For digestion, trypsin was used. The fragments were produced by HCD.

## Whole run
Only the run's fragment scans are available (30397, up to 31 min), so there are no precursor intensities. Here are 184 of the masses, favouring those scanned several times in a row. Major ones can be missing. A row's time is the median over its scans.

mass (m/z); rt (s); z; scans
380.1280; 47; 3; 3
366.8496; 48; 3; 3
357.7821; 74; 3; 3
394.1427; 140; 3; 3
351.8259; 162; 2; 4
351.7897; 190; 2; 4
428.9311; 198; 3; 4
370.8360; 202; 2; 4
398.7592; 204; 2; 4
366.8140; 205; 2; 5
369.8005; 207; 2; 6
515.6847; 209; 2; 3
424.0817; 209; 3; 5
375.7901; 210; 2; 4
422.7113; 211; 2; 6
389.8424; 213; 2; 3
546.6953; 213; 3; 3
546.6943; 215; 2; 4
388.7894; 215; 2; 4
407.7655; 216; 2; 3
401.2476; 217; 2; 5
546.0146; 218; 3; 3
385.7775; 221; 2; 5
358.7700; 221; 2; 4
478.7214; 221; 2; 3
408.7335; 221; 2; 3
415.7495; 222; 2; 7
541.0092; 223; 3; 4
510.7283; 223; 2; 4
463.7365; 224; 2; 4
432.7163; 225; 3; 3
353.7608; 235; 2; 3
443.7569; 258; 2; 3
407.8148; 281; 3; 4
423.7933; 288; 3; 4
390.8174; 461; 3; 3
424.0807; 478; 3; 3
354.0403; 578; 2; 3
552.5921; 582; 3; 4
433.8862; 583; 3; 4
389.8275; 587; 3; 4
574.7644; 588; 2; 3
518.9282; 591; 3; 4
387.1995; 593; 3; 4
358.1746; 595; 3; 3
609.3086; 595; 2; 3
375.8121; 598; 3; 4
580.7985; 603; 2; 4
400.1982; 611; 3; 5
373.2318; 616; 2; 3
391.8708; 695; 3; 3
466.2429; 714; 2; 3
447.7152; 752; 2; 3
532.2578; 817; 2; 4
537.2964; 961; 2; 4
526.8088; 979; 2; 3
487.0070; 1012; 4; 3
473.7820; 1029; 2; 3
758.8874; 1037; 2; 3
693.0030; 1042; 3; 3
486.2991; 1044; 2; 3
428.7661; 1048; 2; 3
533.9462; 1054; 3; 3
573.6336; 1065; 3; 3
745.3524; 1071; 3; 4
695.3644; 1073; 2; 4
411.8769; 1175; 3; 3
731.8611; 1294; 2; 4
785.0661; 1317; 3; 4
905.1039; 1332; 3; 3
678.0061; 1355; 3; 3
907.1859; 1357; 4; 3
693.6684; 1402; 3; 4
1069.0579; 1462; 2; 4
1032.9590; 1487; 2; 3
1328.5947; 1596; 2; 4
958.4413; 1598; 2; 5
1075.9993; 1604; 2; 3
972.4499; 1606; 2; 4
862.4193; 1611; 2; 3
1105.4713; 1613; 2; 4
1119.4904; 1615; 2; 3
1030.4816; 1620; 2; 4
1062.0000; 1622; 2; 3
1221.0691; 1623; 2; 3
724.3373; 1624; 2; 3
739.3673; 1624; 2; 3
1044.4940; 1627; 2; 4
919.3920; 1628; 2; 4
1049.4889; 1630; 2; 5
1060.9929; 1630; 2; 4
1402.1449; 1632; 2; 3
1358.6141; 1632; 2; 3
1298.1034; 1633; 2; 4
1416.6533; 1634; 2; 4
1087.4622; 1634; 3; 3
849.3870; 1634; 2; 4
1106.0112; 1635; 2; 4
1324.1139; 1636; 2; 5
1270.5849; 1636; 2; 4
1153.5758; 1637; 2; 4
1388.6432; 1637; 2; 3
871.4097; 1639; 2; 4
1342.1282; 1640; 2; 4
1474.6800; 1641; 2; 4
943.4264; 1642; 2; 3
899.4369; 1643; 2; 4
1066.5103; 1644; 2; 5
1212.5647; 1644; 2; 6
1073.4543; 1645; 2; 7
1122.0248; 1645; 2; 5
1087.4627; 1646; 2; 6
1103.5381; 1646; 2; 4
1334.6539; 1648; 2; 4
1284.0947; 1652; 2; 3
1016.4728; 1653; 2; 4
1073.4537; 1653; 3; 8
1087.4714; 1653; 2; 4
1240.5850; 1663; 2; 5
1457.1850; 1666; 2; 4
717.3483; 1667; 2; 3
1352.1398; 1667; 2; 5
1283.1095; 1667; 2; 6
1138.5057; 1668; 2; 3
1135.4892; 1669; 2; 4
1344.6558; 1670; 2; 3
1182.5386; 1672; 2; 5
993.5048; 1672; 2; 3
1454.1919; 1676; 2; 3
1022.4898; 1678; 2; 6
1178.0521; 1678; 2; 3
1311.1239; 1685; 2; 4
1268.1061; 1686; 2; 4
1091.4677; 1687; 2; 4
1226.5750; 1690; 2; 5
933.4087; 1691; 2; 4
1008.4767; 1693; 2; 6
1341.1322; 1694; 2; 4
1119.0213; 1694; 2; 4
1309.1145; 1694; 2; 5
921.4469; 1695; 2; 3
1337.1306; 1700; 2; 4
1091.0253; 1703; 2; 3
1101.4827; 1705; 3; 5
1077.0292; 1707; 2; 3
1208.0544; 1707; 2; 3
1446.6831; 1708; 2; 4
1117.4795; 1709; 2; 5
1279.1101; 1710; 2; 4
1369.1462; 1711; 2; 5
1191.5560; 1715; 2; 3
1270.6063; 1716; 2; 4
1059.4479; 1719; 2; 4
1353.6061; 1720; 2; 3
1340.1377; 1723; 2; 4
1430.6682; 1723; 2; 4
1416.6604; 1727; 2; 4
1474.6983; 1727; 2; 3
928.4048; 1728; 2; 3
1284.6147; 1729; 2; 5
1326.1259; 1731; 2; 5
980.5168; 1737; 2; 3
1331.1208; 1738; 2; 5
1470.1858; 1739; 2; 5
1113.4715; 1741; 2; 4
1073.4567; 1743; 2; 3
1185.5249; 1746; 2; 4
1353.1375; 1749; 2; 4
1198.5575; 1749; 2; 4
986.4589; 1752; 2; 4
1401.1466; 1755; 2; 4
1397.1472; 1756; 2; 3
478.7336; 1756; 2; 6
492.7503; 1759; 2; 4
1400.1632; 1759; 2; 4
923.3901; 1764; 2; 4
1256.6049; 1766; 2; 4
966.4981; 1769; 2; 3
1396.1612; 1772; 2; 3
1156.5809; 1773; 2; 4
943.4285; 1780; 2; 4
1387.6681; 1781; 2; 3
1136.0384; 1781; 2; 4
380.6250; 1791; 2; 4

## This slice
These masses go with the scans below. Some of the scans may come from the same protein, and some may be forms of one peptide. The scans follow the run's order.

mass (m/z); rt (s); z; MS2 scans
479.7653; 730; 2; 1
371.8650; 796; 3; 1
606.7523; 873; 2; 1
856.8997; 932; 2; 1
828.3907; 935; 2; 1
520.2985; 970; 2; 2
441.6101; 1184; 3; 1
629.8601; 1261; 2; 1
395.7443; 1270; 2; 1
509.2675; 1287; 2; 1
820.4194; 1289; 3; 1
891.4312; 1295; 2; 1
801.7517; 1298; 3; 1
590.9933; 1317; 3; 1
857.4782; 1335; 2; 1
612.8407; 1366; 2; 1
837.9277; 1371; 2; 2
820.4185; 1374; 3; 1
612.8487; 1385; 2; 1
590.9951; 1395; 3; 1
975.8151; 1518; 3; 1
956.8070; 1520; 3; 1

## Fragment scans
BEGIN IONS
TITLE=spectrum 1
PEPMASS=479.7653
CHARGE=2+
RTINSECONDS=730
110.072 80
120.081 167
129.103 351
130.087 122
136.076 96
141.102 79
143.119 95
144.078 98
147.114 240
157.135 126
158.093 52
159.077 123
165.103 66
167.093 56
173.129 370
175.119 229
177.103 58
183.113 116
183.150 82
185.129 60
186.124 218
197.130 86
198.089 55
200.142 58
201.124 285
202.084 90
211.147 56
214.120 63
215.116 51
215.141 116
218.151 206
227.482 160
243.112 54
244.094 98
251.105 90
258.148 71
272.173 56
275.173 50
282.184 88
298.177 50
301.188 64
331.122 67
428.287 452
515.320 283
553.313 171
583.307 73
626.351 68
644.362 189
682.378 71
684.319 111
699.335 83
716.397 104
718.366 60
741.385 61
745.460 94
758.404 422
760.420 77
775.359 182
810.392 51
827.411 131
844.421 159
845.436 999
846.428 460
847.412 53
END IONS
Ion assignments: 147.11 = y1 +K | 218.15 = y2 +A | 428.29 = y4 +PI | 515.32 = y5 +S | 644.36 = y6 +E | 758.40 = y7 +N | 845.44 = y8 +S | 201.12 = b2 +IS | 741.39 = b7 | 129.10 = y1-H2O | 130.09 = y1-NH3 | 200.14 = y2-H2O | 626.35 = y6-H2O | 183.11 = b2-H2O | 173.13 = a2 | 157.14 = internal-IA-CO | 183.15 = internal-PI-CO | 185.13 = internal-IA | 202.08 = internal-SN | 211.15 = internal-PI | 244.09 = internal-NE | 282.18 = internal-PIA | 298.18 = internal-SPI
Sequence: ISNESPIAK
Match probability: 99%

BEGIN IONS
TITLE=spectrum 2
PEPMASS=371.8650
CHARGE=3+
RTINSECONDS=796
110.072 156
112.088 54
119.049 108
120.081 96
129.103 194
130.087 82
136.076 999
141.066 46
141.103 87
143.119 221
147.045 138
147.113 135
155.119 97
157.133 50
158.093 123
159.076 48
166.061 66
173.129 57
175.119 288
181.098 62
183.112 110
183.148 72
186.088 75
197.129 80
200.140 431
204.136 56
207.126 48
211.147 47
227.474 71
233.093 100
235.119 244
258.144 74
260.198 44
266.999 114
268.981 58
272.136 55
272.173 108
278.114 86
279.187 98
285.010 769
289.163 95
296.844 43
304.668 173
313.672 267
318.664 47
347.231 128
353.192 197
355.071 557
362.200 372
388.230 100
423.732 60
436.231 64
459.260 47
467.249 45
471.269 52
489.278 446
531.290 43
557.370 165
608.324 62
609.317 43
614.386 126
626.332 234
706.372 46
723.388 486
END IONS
Ion assignments: 175.12 = y1 +R | 289.16 = y2 +N | 388.23 = y3 +V | 489.28 = y4 +T | 626.33 = y5 +H | 313.67 = y5^2+ | 723.39 = y6 +P | 362.20 = y6^2+ | 278.11 = b2 +YN | 158.09 = y1-NH3 | 272.14 = y2-NH3 | 471.27 = y4-H2O | 608.32 = y5-H2O | 609.32 = y5-NH3 | 304.67 = y5-H2O^2+ | 706.37 = y6-NH3 | 353.19 = y6-H2O^2+ | 467.25 = y8-NH3^2+ | 207.13 = internal-PH-CO | 235.12 = internal-PH | 110.07 = imm. H | 112.09 = imm. R-NH3 | 136.08 = imm. Y
Sequence: YNIPHTVNR
Match probability: 99%

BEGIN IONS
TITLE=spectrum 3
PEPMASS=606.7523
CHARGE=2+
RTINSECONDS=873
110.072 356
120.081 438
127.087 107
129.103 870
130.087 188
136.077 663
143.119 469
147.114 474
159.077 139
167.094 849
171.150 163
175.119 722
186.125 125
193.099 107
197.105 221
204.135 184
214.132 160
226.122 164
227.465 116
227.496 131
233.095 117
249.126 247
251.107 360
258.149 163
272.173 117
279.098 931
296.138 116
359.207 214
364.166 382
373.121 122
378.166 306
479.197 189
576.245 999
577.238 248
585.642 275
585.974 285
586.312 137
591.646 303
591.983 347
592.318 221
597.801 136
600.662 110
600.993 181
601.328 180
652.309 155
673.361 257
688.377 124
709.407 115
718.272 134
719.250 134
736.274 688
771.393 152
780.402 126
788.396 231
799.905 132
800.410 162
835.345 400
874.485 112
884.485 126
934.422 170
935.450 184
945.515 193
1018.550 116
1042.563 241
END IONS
Ion assignments: 147.11 = y1 +K | 204.14 = y2 +G | 364.17 = y3 +C(cam) | 479.20 = y4 +D | 576.25 = y5 +P | 736.27 = y6 +C(cam) | 835.35 = y7 +V | 934.42 = y8 +V | 279.10 = b2 +YD | 378.17 = b3 +V | 129.10 = y1-H2O | 130.09 = y1-NH3 | 186.13 = y2-H2O | 718.27 = y6-H2O | 719.25 = y6-NH3 | 251.11 = a2 | 373.12 = internal-C(cam)PD | 136.08 = imm. Y
Sequence: YDVVC(cam)PDC(cam)GK
Match probability: 99%

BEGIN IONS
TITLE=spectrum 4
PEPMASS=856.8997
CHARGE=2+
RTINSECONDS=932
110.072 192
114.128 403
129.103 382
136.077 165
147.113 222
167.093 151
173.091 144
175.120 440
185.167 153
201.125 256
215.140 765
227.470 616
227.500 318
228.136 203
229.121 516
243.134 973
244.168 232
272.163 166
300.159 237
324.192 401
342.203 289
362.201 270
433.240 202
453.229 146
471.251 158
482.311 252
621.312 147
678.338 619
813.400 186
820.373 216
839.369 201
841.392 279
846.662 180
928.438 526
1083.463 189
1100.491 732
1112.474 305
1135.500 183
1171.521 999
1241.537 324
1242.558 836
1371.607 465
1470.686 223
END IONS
Ion assignments: 147.11 = y1 +K | 362.20 = y3 +SQ | 433.24 = y4 +A | 621.31 = y6 +ST | 678.34 = y7 +G | 841.39 = y8 +Y | 928.44 = y9 +S | 1100.49 = y10 +D(cam) | 1171.52 = y11 +A | 1242.56 = y12 +A | 1371.61 = y13 +E | 1470.69 = y14 +V | 243.13 = b2 +EL | 342.20 = b3 +V | 471.25 = b4 +E | 129.10 = y1-H2O | 1083.46 = y10-NH3 | 324.19 = b3-H2O | 453.23 = b4-H2O | 215.14 = a2 | 173.09 = internal-TA | 136.08 = imm. Y
Sequence: ELVEAAD(cam)SYGSTASQK
Match probability: 90%

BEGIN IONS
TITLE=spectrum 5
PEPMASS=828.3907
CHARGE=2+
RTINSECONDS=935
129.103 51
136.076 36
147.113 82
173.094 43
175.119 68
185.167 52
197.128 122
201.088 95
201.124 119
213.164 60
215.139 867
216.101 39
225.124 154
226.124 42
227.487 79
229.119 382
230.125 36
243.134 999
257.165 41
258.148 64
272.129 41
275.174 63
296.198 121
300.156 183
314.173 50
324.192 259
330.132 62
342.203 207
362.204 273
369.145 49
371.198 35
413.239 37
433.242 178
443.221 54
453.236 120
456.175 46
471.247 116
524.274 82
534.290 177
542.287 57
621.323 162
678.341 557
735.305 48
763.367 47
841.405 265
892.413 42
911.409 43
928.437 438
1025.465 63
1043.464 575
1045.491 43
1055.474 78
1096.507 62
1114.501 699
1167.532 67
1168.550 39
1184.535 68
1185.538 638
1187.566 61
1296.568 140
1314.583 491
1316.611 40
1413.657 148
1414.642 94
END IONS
Compared with scan 4, the neutral mass is about 57.02 Da lighter. The peaks in common include scan 4's b4, y1, y3, y4, y6, y7, y8 and y9. Moved by the same mass: that scan's y10 to 1043.46, y11 to 1114.50, y12 to 1185.54, y13 to 1314.58, y14 to 1413.66.
Ion assignments: 147.11 = y1 +K | 275.17 = y2 +Q | 362.20 = y3 +S | 433.24 = y4 +A | 534.29 = y5 +T | 621.32 = y6 +S | 678.34 = y7 +G | 841.41 = y8 +Y | 928.44 = y9 +S | 1043.46 = y10 +D | 1114.50 = y11 +A | 1185.54 = y12 +A | 1314.58 = y13 +E | 1413.66 = y14 +V | 243.13 = b2 +EL | 342.20 = b3 +V | 471.25 = b4 +E | 542.29 = b5 +A | 129.10 = y1-H2O | 258.15 = y2-NH3 | 911.41 = y9-NH3 | 1025.47 = y10-H2O | 1096.51 = y11-H2O | 1167.53 = y12-H2O | 1296.57 = y13-H2O | 225.12 = b2-H2O | 324.19 = b3-H2O | 453.24 = b4-H2O | 524.27 = b5-H2O | 215.14 = a2 | 173.09 = internal-TA | 201.09 = internal-EA | 201.12 = internal-VE-CO | 216.10 = internal-SQ | 229.12 = internal-VE | 300.16 = internal-VEA | 413.24 = internal-LVEA | 136.08 = imm. Y
Sequence: ELVEAADSYGSTASQK
Match probability: 99%

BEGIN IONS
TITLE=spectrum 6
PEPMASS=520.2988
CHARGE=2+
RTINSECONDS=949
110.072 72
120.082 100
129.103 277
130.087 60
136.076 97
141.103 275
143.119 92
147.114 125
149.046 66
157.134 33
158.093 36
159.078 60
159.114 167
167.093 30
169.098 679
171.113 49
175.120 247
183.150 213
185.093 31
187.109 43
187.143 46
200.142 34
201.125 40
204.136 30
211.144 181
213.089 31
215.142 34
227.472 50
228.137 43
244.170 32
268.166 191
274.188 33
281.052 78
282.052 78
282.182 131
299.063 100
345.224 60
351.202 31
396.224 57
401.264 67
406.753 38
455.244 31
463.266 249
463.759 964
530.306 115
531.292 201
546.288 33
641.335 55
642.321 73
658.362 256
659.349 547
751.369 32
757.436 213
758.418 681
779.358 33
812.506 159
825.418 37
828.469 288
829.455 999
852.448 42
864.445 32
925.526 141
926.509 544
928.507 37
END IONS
Ion assignments: 175.12 = y1 +R | 274.19 = y2 +V | 345.22 = y3 +A | 531.29 = y4 +E(cam) | 659.35 = y5 +Q | 758.42 = y6 +V | 829.46 = y7 +A | 926.51 = y8 +P | 463.76 = y8^2+ | 211.14 = b2 +IP | 282.18 = b3 +A | 158.09 = y1-NH3 | 641.34 = y5-H2O | 642.32 = y5-NH3 | 455.24 = y8-NH3^2+ | 183.15 = a2 | 141.10 = internal-PA-CO | 143.12 = internal-AV-CO | 169.10 = internal-PA | 171.11 = internal-AV | 200.14 = internal-VQ-CO | 228.14 = internal-VQ | 268.17 = internal-PAV | 396.22 = internal-PAVQ
Sequence: IPAVQE(cam)AVR
Match probability: 90%

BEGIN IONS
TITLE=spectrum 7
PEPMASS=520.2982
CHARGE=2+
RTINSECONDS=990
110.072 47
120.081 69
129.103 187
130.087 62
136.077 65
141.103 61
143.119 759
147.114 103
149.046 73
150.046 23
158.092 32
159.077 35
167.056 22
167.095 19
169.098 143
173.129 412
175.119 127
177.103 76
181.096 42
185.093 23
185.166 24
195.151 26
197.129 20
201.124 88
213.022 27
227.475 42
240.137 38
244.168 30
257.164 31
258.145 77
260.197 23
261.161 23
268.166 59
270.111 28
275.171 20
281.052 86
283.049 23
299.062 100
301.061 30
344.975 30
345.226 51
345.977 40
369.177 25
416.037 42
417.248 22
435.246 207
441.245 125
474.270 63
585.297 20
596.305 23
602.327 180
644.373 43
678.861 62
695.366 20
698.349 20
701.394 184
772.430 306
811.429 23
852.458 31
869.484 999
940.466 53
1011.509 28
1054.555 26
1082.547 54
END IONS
Ion assignments: 175.12 = y1 +R | 345.23 = y3 +AV | 474.27 = y4 +E | 602.33 = y5 +Q | 701.39 = y6 +V | 772.43 = y7 +A | 869.48 = y8 +P | 435.25 = y8^2+ | 268.17 = b2 +(cam)-IP | 695.37 = b6 | 158.09 = y1-NH3 | 257.16 = y2-NH3 | 585.30 = y5-NH3 | 852.46 = y8-NH3 | 143.12 = a1 | 141.10 = internal-PA-CO | 169.10 = internal-PA | 596.31 = internal-PAVQEA
Sequence: (cam)-IPAVQEAVR
Match probability: 85%
Not ruled out: another sequence or form, probability 15%

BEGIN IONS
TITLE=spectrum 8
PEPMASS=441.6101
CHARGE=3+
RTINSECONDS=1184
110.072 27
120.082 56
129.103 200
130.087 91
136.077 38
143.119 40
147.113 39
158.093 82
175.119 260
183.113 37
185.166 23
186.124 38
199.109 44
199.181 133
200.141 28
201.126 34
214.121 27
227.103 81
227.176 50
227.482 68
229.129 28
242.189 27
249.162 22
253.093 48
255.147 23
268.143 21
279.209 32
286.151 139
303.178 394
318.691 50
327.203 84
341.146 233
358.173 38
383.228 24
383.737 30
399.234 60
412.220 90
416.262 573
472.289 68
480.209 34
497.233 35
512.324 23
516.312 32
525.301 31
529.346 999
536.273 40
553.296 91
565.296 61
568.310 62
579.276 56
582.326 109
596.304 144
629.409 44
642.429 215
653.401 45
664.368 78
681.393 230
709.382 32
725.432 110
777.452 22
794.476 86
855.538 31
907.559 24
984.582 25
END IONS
Ion assignments: 175.12 = y1 +R | 303.18 = y3 +GA | 416.26 = y4 +I | 529.35 = y5 +I | 642.43 = y6 +I | 855.54 = y8 +NV | 984.58 = y9 +E | 242.19 = b2 +IK | 582.33 = b5 +PEN | 681.39 = b6 +V | 794.48 = b7 +I | 907.56 = b8 +I | 158.09 = y1-NH3 | 229.13 = y2-NH3 | 286.15 = y3-NH3 | 399.23 = y4-NH3 | 512.32 = y5-NH3 | 565.30 = b5-NH3 | 664.37 = b6-NH3 | 777.45 = b7-NH3 | 653.40 = a6 | 199.11 = internal-PE-CO | 199.18 = internal-II-CO | 227.10 = internal-PE | 227.18 = internal-II | 327.20 = internal-NVI | 341.15 = internal-PEN | 553.30 = internal-PENVI
Sequence: IKPENVIIIGAR
Match probability: 95%

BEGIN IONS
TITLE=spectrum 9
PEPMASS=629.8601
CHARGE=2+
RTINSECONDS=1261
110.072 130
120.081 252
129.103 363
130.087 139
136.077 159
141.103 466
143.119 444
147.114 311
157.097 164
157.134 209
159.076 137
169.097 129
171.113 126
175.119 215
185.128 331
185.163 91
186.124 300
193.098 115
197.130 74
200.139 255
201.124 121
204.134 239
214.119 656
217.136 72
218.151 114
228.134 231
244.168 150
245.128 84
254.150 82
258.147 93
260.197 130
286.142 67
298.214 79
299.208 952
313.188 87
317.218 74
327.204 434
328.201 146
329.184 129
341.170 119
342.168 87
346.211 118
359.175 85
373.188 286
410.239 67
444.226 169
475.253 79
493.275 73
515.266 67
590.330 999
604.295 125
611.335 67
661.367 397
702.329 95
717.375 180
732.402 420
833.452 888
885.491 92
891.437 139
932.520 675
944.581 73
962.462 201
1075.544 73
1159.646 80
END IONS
Ion assignments: 147.11 = y1 +K | 218.15 = y2 +A | 346.21 = y3 +Q | 493.28 = y4 +F | 590.33 = y5 +P | 661.37 = y6 +A | 732.40 = y7 +A | 833.45 = y8 +T | 932.52 = y9 +V | 1159.65 = y12 +GGI | 157.10 = b2 +VG | 214.12 = b3 +G | 327.20 = b4 +I | 130.09 = y1-NH3 | 200.14 = y2-H2O | 201.12 = y2-NH3 | 328.20 = y3-H2O | 329.18 = y3-NH3 | 129.10 = a2 | 186.12 = a3 | 299.21 = a4 | 141.10 = internal-AP-CO | 143.12 = internal-GI-CO | 169.10 = internal-AP | 171.11 = internal-GI | 217.14 = internal-PF-CO | 228.13 = internal-GGI | 245.13 = internal-PF | 373.19 = internal-PFQ | 444.23 = internal-APFQ | 120.08 = imm. F
Sequence: VGGIVTAAPFQAK
Match probability: 99%

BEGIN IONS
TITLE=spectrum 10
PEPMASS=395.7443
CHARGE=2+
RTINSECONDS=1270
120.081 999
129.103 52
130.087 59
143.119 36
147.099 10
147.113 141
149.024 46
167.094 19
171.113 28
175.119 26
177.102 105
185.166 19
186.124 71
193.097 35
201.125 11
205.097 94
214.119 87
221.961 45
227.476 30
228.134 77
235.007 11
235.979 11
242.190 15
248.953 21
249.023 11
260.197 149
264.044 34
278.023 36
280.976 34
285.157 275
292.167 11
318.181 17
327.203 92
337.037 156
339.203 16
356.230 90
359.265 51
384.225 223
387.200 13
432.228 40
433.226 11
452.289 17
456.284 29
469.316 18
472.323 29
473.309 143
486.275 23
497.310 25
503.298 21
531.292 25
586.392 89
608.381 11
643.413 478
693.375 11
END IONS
Ion assignments: 147.11 = y1 +K | 260.20 = y2 +I | 359.27 = y3 +V | 473.31 = y4 +N | 586.39 = y5 +I | 643.41 = y6 +G | 205.10 = b2 +FG | 318.18 = b3 +I | 432.23 = b4 +N | 531.29 = b5 +V | 129.10 = y1-H2O | 130.09 = y1-NH3 | 456.28 = y4-NH3 | 177.10 = a2 | 503.30 = a5 | 143.12 = internal-GI-CO | 171.11 = internal-GI | 186.12 = internal-NV-CO | 214.12 = internal-NV | 228.13 = internal-IN | 285.16 = internal-GIN | 327.20 = internal-INV | 384.23 = internal-GINV | 120.08 = imm. F
Sequence: FGINVIK
Match probability: 99%

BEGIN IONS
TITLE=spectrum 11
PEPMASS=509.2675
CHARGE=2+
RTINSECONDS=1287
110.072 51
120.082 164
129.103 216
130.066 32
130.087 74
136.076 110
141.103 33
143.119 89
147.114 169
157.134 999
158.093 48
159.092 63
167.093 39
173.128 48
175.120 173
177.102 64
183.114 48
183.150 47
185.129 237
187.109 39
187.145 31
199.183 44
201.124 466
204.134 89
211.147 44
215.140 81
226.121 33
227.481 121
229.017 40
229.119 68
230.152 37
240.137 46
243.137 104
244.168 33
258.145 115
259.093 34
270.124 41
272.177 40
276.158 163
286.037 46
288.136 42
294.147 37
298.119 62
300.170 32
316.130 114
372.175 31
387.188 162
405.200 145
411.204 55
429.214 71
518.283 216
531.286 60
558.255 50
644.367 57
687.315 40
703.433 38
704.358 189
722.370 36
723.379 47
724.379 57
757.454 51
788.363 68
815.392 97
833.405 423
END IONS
Ion assignments: 147.11 = y1 +K | 276.16 = y2 +E | 405.20 = y3 +E | 518.28 = y4 +L | 704.36 = y5 +W | 833.41 = y6 +E | 185.13 = b2 +AI | 129.10 = y1-H2O | 130.09 = y1-NH3 | 258.15 = y2-H2O | 387.19 = y3-H2O | 815.39 = y6-H2O | 157.13 = a2 | 259.09 = internal-EE | 272.18 = internal-WL-CO | 288.14 = internal-EW-CO | 298.12 = internal-EW-H2O | 300.17 = internal-WL | 316.13 = internal-EW | 372.18 = internal-LEE | 411.20 = internal-IEW-H2O | 429.21 = internal-IEW | 558.26 = internal-EWLE | 159.09 = imm. W
Sequence: AIEWLEEK
Match probability: 99%

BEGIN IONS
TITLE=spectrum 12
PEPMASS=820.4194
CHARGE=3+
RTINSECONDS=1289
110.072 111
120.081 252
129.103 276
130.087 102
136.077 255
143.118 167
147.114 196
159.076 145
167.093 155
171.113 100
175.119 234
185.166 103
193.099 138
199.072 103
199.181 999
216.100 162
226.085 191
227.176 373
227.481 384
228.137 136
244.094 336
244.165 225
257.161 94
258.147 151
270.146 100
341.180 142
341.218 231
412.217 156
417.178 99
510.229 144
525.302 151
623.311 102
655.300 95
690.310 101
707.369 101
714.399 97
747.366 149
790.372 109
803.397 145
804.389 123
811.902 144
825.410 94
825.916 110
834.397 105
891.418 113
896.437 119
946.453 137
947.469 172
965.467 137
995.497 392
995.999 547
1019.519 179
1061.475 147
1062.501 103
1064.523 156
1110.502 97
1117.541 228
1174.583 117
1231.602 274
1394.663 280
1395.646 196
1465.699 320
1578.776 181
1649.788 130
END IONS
Ion assignments: 147.11 = y1 +K | 690.31 = y5 | 946.45 = y7 +KQ | 1061.48 = y8 +D | 1174.58 = y9 +L | 1231.60 = y10 +G | 1394.66 = y11 +Y | 1465.70 = y12 +A | 1578.78 = y13 +L | 1649.79 = y14 +A | 825.41 = y14^2+ | 896.44 = y16^2+ +AA | 995.50 = y18^2+ +PT | 227.18 = b2 +II | 341.22 = b3 +N | 129.10 = y1-H2O | 130.09 = y1-NH3 | 257.16 = y2-H2O | 258.15 = y2-NH3 | 199.18 = a2 | 270.15 = internal-PTA | 341.18 = internal-PTAA | 412.22 = internal-PTAAA | 525.30 = internal-PTAAAL | 136.08 = imm. Y | 825.92 = y14^2+ isotope | 996.00 = y18^2+ isotope
Sequence: IINEPTAAALAYGLDKQD(cam)QDQK
Match probability: 35%
Not ruled out: IINEPTAAALAYGLDKQDQD(cam)QK, probability 35%; another sequence or form, probability 30%
The site of the modification is ambiguous.

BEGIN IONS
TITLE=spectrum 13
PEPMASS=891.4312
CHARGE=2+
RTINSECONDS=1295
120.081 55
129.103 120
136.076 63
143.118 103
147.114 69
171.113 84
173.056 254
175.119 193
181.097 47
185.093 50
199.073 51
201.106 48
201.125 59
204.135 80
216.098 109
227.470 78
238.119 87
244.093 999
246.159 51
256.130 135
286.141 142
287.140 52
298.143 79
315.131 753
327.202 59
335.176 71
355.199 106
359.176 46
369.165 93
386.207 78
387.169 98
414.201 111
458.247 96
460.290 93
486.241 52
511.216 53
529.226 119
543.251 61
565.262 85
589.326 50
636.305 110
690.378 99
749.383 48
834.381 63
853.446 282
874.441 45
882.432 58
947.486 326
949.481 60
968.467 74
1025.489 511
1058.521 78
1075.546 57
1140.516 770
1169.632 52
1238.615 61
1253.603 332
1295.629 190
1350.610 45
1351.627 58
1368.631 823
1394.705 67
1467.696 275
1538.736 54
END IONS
Ion assignments: 147.11 = y1 +K | 204.14 = y2 +G | 335.18 = y3 +M | 565.26 = y5 +TE | 636.31 = y6 +A | 749.38 = y7 +L | 947.49 = y9 +PT | 1075.55 = y10 +Q | 1238.62 = y11 +Y | 1295.63 = y12 +G | 1394.71 = y13 +V | 387.17 = b4 | 486.24 = b5 +V | 543.25 = b6 +G | 834.38 = b8 +YQ | 129.10 = y1-H2O | 1058.52 = y10-NH3 | 369.17 = b4-H2O | 201.11 = a2 | 359.18 = a4 | 882.43 = parent-NH3^2+ | 136.08 = imm. Y
Sequence: MPSAVGYQPTLATEMGK via the M+1 peak
Match probability: 99%

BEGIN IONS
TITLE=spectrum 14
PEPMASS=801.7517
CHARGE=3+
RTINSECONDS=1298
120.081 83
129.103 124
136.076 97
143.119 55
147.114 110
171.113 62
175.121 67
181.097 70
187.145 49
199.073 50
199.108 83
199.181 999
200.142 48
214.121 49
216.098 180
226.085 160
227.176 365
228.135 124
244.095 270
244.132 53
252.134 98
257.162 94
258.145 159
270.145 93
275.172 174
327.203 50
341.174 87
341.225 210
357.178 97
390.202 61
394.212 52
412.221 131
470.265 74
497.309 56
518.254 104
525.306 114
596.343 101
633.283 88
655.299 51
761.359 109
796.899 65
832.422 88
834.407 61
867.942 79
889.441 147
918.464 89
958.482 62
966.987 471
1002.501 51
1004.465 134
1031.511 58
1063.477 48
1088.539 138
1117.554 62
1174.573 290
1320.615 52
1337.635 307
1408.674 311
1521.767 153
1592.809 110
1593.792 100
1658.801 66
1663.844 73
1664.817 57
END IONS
Ion assignments: 147.11 = y1 +K | 275.17 = y2 +Q | 390.20 = y3 +D | 518.25 = y4 +Q | 633.28 = y5 +D | 889.44 = y7 +KQ | 1004.47 = y8 +D | 1117.55 = y9 +L | 1174.57 = y10 +G | 1337.64 = y11 +Y | 1408.67 = y12 +A | 1521.77 = y13 +L | 1592.81 = y14 +A | 796.90 = y14^2+ | 1663.84 = y15 +A | 832.42 = y15^2+ | 867.94 = y16^2+ +A | 918.46 = y17^2+ +T | 966.99 = y18^2+ +P | 1031.51 = y19^2+ +E | 1088.54 = y20^2+ +N | 227.18 = b2 +II | 470.27 = b4 +NE | 129.10 = y1-H2O | 257.16 = y2-H2O | 258.15 = y2-NH3 | 1320.62 = y11-NH3 | 958.48 = y18-NH3^2+ | 199.18 = a2 | 143.12 = internal-GL-CO | 171.11 = internal-GL | 181.10 = internal-PT-H2O | 199.11 = internal-PT | 200.14 = internal-IN-CO | 214.12 = internal-AAA | 216.10 = internal-NE-CO | 226.09 = internal-NE-H2O | 228.14 = internal-IN | 244.10 = internal-NE | 244.13 = internal-DK | 252.13 = internal-PTA-H2O | 270.15 = internal-PTA | 327.20 = internal-AAAL | 357.18 = internal-INE | 412.22 = internal-PTAAA | 525.31 = internal-PTAAAL | 136.08 = imm. Y
Sequence: IINEPTAAALAYGLDKQDQDQK via the M+1 peak
Match probability: 99%

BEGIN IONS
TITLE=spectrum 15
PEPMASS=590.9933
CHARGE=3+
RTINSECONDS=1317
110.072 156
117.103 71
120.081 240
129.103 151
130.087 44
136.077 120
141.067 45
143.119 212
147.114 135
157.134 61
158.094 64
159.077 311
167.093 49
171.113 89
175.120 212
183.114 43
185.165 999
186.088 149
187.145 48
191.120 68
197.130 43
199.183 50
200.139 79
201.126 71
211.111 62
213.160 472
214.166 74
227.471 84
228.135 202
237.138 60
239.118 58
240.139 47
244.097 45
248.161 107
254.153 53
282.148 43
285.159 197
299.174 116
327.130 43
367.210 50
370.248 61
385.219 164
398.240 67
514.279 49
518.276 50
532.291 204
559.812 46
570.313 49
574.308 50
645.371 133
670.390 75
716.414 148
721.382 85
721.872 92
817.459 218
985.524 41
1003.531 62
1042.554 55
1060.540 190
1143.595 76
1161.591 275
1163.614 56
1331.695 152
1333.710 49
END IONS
Ion assignments: 147.11 = y1 +K | 248.16 = y2 +T | 385.22 = y3 +H | 532.29 = y4 +F | 645.37 = y5 +L | 716.41 = y6 +A | 817.46 = y7 +T | 1003.53 = y8 +E(cam) | 1060.54 = y9 +G | 1161.59 = y10 +T | 1331.70 = y12 +GI | 213.16 = b2 +VI | 129.10 = y1-H2O | 130.09 = y1-NH3 | 367.21 = y3-H2O | 514.28 = y4-H2O | 985.52 = y8-H2O | 1143.60 = y10-H2O | 721.38 = y13-H2O^2+ | 721.87 = y13-NH3^2+ | 185.17 = a2 | 141.07 = internal-TG-H2O | 143.12 = internal-GI-CO | 158.09 = internal-QG-CO | 159.08 = internal-TG | 171.11 = internal-GI | 186.09 = internal-QG | 200.14 = internal-VQ-CO | 228.14 = internal-VQ | 299.17 = internal-QGI | 398.24 = internal-IVQG | 110.07 = imm. H | 120.08 = imm. F | 214.17 = b2 isotope
Sequence: VIVQGITGE(cam)TALFHTK
Match probability: 90%

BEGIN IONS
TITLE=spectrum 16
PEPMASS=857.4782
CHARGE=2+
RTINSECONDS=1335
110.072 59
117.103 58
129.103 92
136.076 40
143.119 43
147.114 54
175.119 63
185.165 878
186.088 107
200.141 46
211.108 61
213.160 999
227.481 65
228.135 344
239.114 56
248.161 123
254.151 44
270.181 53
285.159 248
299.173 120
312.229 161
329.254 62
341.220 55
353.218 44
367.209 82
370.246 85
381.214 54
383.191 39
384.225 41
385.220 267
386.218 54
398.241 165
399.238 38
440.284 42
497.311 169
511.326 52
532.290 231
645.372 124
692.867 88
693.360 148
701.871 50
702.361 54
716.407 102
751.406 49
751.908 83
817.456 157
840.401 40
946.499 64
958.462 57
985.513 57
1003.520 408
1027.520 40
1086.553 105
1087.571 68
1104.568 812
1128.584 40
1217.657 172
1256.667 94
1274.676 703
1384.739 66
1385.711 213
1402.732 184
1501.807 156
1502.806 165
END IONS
Compared with scan 15, the neutral mass is about 57.02 Da lighter. The peaks in common include that scan's b2, y1, y2, y3, y4, y5, y6 and y7. Moved by the same mass: scan 15's y8 to 946.50, y9 to 1003.52, y10 to 1104.57, y12 to 1274.68.
Ion assignments: 147.11 = y1 +K | 248.16 = y2 +T | 385.22 = y3 +H | 532.29 = y4 +F | 645.37 = y5 +L | 716.41 = y6 +A | 817.46 = y7 +T | 946.50 = y8 +E | 1003.52 = y9 +G | 1104.57 = y10 +T | 1217.66 = y11 +I | 1274.68 = y12 +G | 1402.73 = y13 +Q | 701.87 = y13^2+ | 1501.81 = y14 +V | 751.41 = y14^2+ | 213.16 = b2 +VI | 312.23 = b3 +V | 440.28 = b4 +Q | 497.31 = b5 +G | 129.10 = y1-H2O | 367.21 = y3-H2O | 985.51 = y9-H2O | 1086.55 = y10-H2O | 1256.67 = y12-H2O | 1384.74 = y13-H2O | 1385.71 = y13-NH3 | 692.87 = y13-H2O^2+ | 693.36 = y13-NH3^2+ | 185.17 = a2 | 186.09 = internal-QG | 200.14 = internal-VQ-CO | 228.14 = internal-VQ | 239.11 = internal-HT | 285.16 = internal-VQG | 299.17 = internal-QGI | 341.22 = internal-IVQ | 398.24 = internal-IVQG | 110.07 = imm. H | 751.91 = y14^2+ isotope | 1502.81 = y14 isotope
Sequence: VIVQGITGETALFHTK
Match probability: 99%

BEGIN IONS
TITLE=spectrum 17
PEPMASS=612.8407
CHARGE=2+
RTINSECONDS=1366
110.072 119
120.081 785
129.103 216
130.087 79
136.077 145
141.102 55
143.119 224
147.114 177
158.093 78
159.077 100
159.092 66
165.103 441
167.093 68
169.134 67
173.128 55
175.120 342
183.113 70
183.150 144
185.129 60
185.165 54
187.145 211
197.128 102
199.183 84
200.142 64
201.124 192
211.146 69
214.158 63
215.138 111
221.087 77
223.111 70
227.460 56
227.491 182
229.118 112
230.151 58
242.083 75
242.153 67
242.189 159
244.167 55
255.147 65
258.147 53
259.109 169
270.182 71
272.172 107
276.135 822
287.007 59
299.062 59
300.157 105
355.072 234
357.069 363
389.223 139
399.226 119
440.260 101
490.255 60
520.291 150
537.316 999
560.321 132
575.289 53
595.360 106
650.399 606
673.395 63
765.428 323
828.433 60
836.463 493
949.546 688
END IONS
Ion assignments: 175.12 = y1 +R | 272.17 = y2 +P | 440.26 = y4 +PA | 537.32 = y5 +P | 650.40 = y6 +I | 765.43 = y7 +D | 836.46 = y8 +A | 949.55 = y9 +L | 276.14 = b2 +FQ | 389.22 = b3 +L | 575.29 = b5 +AD | 158.09 = y1-NH3 | 255.15 = y2-NH3 | 520.29 = y5-NH3 | 259.11 = b2-NH3 | 183.15 = internal-IP-CO | 185.13 = internal-LA | 201.12 = internal-DI-CO | 211.15 = internal-IP | 229.12 = internal-DI | 300.16 = internal-LAD | 120.08 = imm. F
Sequence: FQLADIPPAPR
Match probability: 99%

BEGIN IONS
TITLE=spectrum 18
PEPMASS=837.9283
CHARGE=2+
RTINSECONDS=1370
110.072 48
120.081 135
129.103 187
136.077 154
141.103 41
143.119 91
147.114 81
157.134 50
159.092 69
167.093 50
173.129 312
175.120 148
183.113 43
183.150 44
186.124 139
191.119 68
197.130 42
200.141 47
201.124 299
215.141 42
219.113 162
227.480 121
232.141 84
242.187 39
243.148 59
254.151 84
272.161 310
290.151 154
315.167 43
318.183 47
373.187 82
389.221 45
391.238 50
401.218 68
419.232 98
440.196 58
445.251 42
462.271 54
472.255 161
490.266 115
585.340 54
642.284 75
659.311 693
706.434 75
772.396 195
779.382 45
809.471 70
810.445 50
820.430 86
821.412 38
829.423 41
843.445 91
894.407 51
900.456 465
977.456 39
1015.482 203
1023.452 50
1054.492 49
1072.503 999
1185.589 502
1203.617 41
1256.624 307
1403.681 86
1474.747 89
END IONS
Ion assignments: 175.12 = y1 +R | 232.14 = y2 +G | 659.31 = y6 | 772.40 = y7 +L | 900.46 = y9 +GA | 1015.48 = y10 +D | 1072.50 = y11 +G | 1185.59 = y12 +I | 1256.62 = y13 +A | 201.12 = b2 +TV | 272.16 = b3 +A | 419.23 = b4 +F | 490.27 = b5 +A | 642.28 = y6-NH3 | 1054.49 = y11-H2O | 183.11 = b2-H2O | 254.15 = b3-H2O | 401.22 = b4-H2O | 472.26 = b5-H2O | 585.34 = b6-H2O | 173.13 = a2 | 391.24 = a4 | 462.27 = a5 | 191.12 = internal-AF-CO | 219.11 = internal-AF | 290.15 = internal-AFA | 318.18 = internal-VAF | 389.22 = internal-VAFA | 120.08 = imm. F
Sequence: TVAFAIGDGALPSNEGR
Match probability: 99%

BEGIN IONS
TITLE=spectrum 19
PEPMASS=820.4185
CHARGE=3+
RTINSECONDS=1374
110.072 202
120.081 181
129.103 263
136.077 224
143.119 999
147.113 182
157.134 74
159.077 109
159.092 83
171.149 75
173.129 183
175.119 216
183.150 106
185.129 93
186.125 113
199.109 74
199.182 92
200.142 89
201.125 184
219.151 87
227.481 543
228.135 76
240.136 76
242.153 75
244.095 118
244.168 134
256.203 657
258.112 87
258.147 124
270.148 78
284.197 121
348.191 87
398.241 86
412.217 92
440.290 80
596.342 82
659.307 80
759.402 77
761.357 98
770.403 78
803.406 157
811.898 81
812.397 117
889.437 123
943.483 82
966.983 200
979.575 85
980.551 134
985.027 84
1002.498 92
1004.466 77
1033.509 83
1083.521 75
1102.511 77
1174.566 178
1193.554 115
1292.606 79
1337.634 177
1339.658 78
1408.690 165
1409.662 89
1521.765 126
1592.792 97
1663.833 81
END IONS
Ion assignments: 147.11 = y1 +K | 889.44 = y7 | 1004.47 = y8 +D | 1174.57 = y10 +GL | 1337.63 = y11 +Y | 1521.77 = y13 +LA | 1592.79 = y14 +A | 1663.83 = y15 +A | 966.98 = y18^2+ +PTA | 284.20 = b2 +(cam)-II | 398.24 = b3 +N | 129.10 = y1-H2O | 258.15 = y2-NH3 | 143.12 = a1 | 256.20 = a2 | 157.13 = internal-AL-CO | 185.13 = internal-AL | 199.11 = internal-PT | 200.14 = internal-IN-CO | 228.14 = internal-IN | 244.10 = internal-NE | 270.15 = internal-PTA | 348.19 = internal-LAY | 412.22 = internal-PTAAA | 136.08 = imm. Y
Sequence: (cam)-IINEPTAAALAYGLDKQDQDQK
Match probability: 70%
Not ruled out: another sequence or form, probability 30%

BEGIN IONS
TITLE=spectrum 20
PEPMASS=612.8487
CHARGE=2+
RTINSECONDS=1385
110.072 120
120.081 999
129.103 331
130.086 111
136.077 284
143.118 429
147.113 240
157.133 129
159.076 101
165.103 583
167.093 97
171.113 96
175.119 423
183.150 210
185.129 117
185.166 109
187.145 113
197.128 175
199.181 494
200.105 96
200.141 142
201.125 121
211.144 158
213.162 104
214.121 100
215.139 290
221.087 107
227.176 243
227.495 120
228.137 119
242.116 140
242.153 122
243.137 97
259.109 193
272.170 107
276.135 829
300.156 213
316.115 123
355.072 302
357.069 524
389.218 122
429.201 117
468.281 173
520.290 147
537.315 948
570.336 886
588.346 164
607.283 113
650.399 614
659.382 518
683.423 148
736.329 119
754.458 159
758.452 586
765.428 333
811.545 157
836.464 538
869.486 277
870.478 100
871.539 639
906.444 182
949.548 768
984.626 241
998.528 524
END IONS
The same precursor as scan 17 and at about the same time. Shared peaks include scan 17's b3, y1, y2, y5, y6, y7, y8 and y9.
Ion assignments: 175.12 = y1 +R | 272.17 = y2 +P | 537.32 = y5 +PPA | 650.40 = y6 +I | 765.43 = y7 +D | 836.46 = y8 +A | 949.55 = y9 +L | 276.14 = b2 +FQ | 389.22 = b3 +L | 520.29 = y5-NH3 | 259.11 = b2-NH3 | 300.16 = internal-LAD | 120.08 = imm. F
Sequence: FQLADIPPAPR
Match probability: 90%

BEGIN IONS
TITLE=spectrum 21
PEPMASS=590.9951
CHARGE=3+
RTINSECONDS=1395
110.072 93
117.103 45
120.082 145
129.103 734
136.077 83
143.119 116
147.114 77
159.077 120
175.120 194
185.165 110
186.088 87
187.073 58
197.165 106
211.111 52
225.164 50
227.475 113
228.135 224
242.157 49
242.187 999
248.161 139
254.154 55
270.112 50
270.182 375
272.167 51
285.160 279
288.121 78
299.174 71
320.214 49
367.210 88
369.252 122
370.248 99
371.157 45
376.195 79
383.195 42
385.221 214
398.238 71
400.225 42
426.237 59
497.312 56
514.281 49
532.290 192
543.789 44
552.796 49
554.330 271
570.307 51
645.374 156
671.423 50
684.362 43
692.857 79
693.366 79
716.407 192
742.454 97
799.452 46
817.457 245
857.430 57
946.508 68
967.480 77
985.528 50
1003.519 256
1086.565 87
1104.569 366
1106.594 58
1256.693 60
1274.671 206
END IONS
The same precursor as scan 15. A modification may sit on another residue here, which would move the fragments between the two sites. The peaks in common include that scan's y1, y2, y3, y4, y5, y6 and y7.
Ion assignments: 147.11 = y1 +K | 248.16 = y2 +T | 385.22 = y3 +H | 532.29 = y4 +F | 645.37 = y5 +L | 716.41 = y6 +A | 817.46 = y7 +T | 946.51 = y8 +E | 1003.52 = y9 +G | 1104.57 = y10 +T | 552.80 = y10^2+ | 1274.67 = y12 +GI | 270.18 = b2 +(cam)-VI | 369.25 = b3 +V | 497.31 = b4 +Q | 554.33 = b5 +G | 367.21 = y3-H2O | 514.28 = y4-H2O | 799.45 = y7-H2O | 400.23 = y7-H2O^2+ | 985.53 = y9-H2O | 1086.57 = y10-H2O | 543.79 = y10-H2O^2+ | 692.86 = y13-H2O^2+ | 693.37 = y13-NH3^2+ | 129.10 = a1 | 242.19 = a2 | 159.08 = internal-TG | 186.09 = internal-QG | 187.07 = internal-GE | 228.14 = internal-VQ | 270.11 = internal-TGE-H2O | 288.12 = internal-TGE | 299.17 = internal-QGI | 398.24 = internal-IVQG | 110.07 = imm. H | 120.08 = imm. F
Sequence: (cam)-VIVQGITGETALFHTK
Match probability: 75%
Not ruled out: another sequence or form, probability 25%

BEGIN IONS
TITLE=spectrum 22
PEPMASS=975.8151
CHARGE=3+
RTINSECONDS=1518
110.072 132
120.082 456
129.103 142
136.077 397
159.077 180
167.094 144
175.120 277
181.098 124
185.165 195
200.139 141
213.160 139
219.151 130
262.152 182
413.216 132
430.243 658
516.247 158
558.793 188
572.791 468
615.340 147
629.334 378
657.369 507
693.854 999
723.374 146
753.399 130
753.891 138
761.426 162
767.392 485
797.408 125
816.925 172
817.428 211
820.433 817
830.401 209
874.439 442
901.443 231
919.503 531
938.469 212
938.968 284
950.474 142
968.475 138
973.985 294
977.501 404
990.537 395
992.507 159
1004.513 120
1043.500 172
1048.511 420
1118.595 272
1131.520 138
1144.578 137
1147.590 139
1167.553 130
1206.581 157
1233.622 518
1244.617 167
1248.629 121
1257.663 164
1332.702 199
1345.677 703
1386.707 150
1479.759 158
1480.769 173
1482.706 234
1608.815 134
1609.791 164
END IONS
Ion assignments: 175.12 = y1 +R | 430.24 = y4 +PSA | 830.40 = y7 +D(cam)VE | 901.44 = y8 +A | 1048.51 = y9 +F | 1147.59 = y10 +V | 1248.63 = y11 +T | 1345.68 = y12 +P | 213.16 = b2 +LV | 1043.50 = b12 | 1206.58 = b13 +Y | 413.22 = y4-NH3 | 516.25 = y9-NH3^2+ | 968.48 = b11-H2O | 185.17 = a2 | 120.08 = imm. F | 136.08 = imm. Y
Sequence: LVAGGTADDSVGYFVQPTVFAD(cam)VEPSAR
Match probability: 25%
Not ruled out: LVAGGTADDSVGYFVQPTVFADVE(cam)PSAR, probability 15%; another sequence or form, probability 60%
The site of the modification is ambiguous.

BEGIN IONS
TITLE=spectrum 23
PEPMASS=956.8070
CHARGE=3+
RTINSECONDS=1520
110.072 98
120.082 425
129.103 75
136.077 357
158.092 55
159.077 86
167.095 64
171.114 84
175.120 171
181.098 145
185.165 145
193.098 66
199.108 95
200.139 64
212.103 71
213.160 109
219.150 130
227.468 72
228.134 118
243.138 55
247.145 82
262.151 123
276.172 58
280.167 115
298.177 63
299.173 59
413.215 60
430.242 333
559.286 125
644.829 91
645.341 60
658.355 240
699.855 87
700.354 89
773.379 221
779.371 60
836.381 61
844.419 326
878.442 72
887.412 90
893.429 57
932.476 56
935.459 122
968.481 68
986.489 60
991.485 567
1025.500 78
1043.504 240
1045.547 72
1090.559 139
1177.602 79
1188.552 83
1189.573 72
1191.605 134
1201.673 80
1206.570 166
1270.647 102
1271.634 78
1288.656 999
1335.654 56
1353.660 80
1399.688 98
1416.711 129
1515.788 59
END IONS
Ion assignments: 175.12 = y1 +R | 430.24 = y4 +PSA | 559.29 = y5 +E | 658.36 = y6 +V | 773.38 = y7 +D | 844.42 = y8 +A | 991.49 = y9 +F | 1090.56 = y10 +V | 1191.61 = y11 +T | 1288.66 = y12 +P | 644.83 = y12^2+ | 1416.71 = y13 +Q | 1515.79 = y14 +V | 213.16 = b2 +LV | 887.41 = b10 | 986.49 = b11 +V | 1043.50 = b12 +G | 1206.57 = b13 +Y | 158.09 = y1-NH3 | 413.22 = y4-NH3 | 1270.65 = y12-H2O | 1271.63 = y12-NH3 | 1399.69 = y13-NH3 | 699.86 = y13-H2O^2+ | 700.35 = y13-NH3^2+ | 1025.50 = b12-H2O | 1188.55 = b13-H2O | 185.17 = a2 | 159.08 = internal-GT | 171.11 = internal-VA | 181.10 = internal-PT-H2O | 199.11 = internal-PT | 200.14 = internal-VQ-CO | 219.15 = internal-FV-CO | 228.13 = internal-VQ | 247.15 = internal-FV | 280.17 = internal-PTV-H2O | 298.18 = internal-PTV | 120.08 = imm. F | 136.08 = imm. Y
Sequence: LVAGGTADDSVGYFVQPTVFADVEPSAR
Match probability: 99%

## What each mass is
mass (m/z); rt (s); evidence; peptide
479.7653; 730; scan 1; ISNESPIAK
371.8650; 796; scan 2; YNIPHTVNR
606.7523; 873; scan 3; YDVVC(cam)PDC(cam)GK
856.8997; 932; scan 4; ELVEAAD(cam)SYGSTASQK
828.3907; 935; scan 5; ELVEAADSYGSTASQK
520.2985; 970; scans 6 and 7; IPAVQE(cam)AVR
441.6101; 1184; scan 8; IKPENVIIIGAR
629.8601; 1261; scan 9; VGGIVTAAPFQAK
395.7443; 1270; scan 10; FGINVIK
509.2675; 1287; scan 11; AIEWLEEK
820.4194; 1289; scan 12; IINEPTAAALAYGLDKQD(cam)QDQK (only a guess)
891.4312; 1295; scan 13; MPSAVGYQPTLATEMGK via the M+1 peak
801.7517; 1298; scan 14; IINEPTAAALAYGLDKQDQDQK via the M+1 peak
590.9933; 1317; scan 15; VIVQGITGE(cam)TALFHTK
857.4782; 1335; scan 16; VIVQGITGETALFHTK
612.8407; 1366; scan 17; FQLADIPPAPR
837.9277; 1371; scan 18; TVAFAIGDGALPSNEGR
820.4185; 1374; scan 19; (cam)-IINEPTAAALAYGLDKQDQDQK (uncertain)
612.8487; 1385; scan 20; FQLADIPPAPR
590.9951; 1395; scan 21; (cam)-VIVQGITGETALFHTK (uncertain)
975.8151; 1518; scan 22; LVAGGTADDSVGYFVQPTVFAD(cam)VEPSAR (only a guess)
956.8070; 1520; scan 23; LVAGGTADDSVGYFVQPTVFADVEPSAR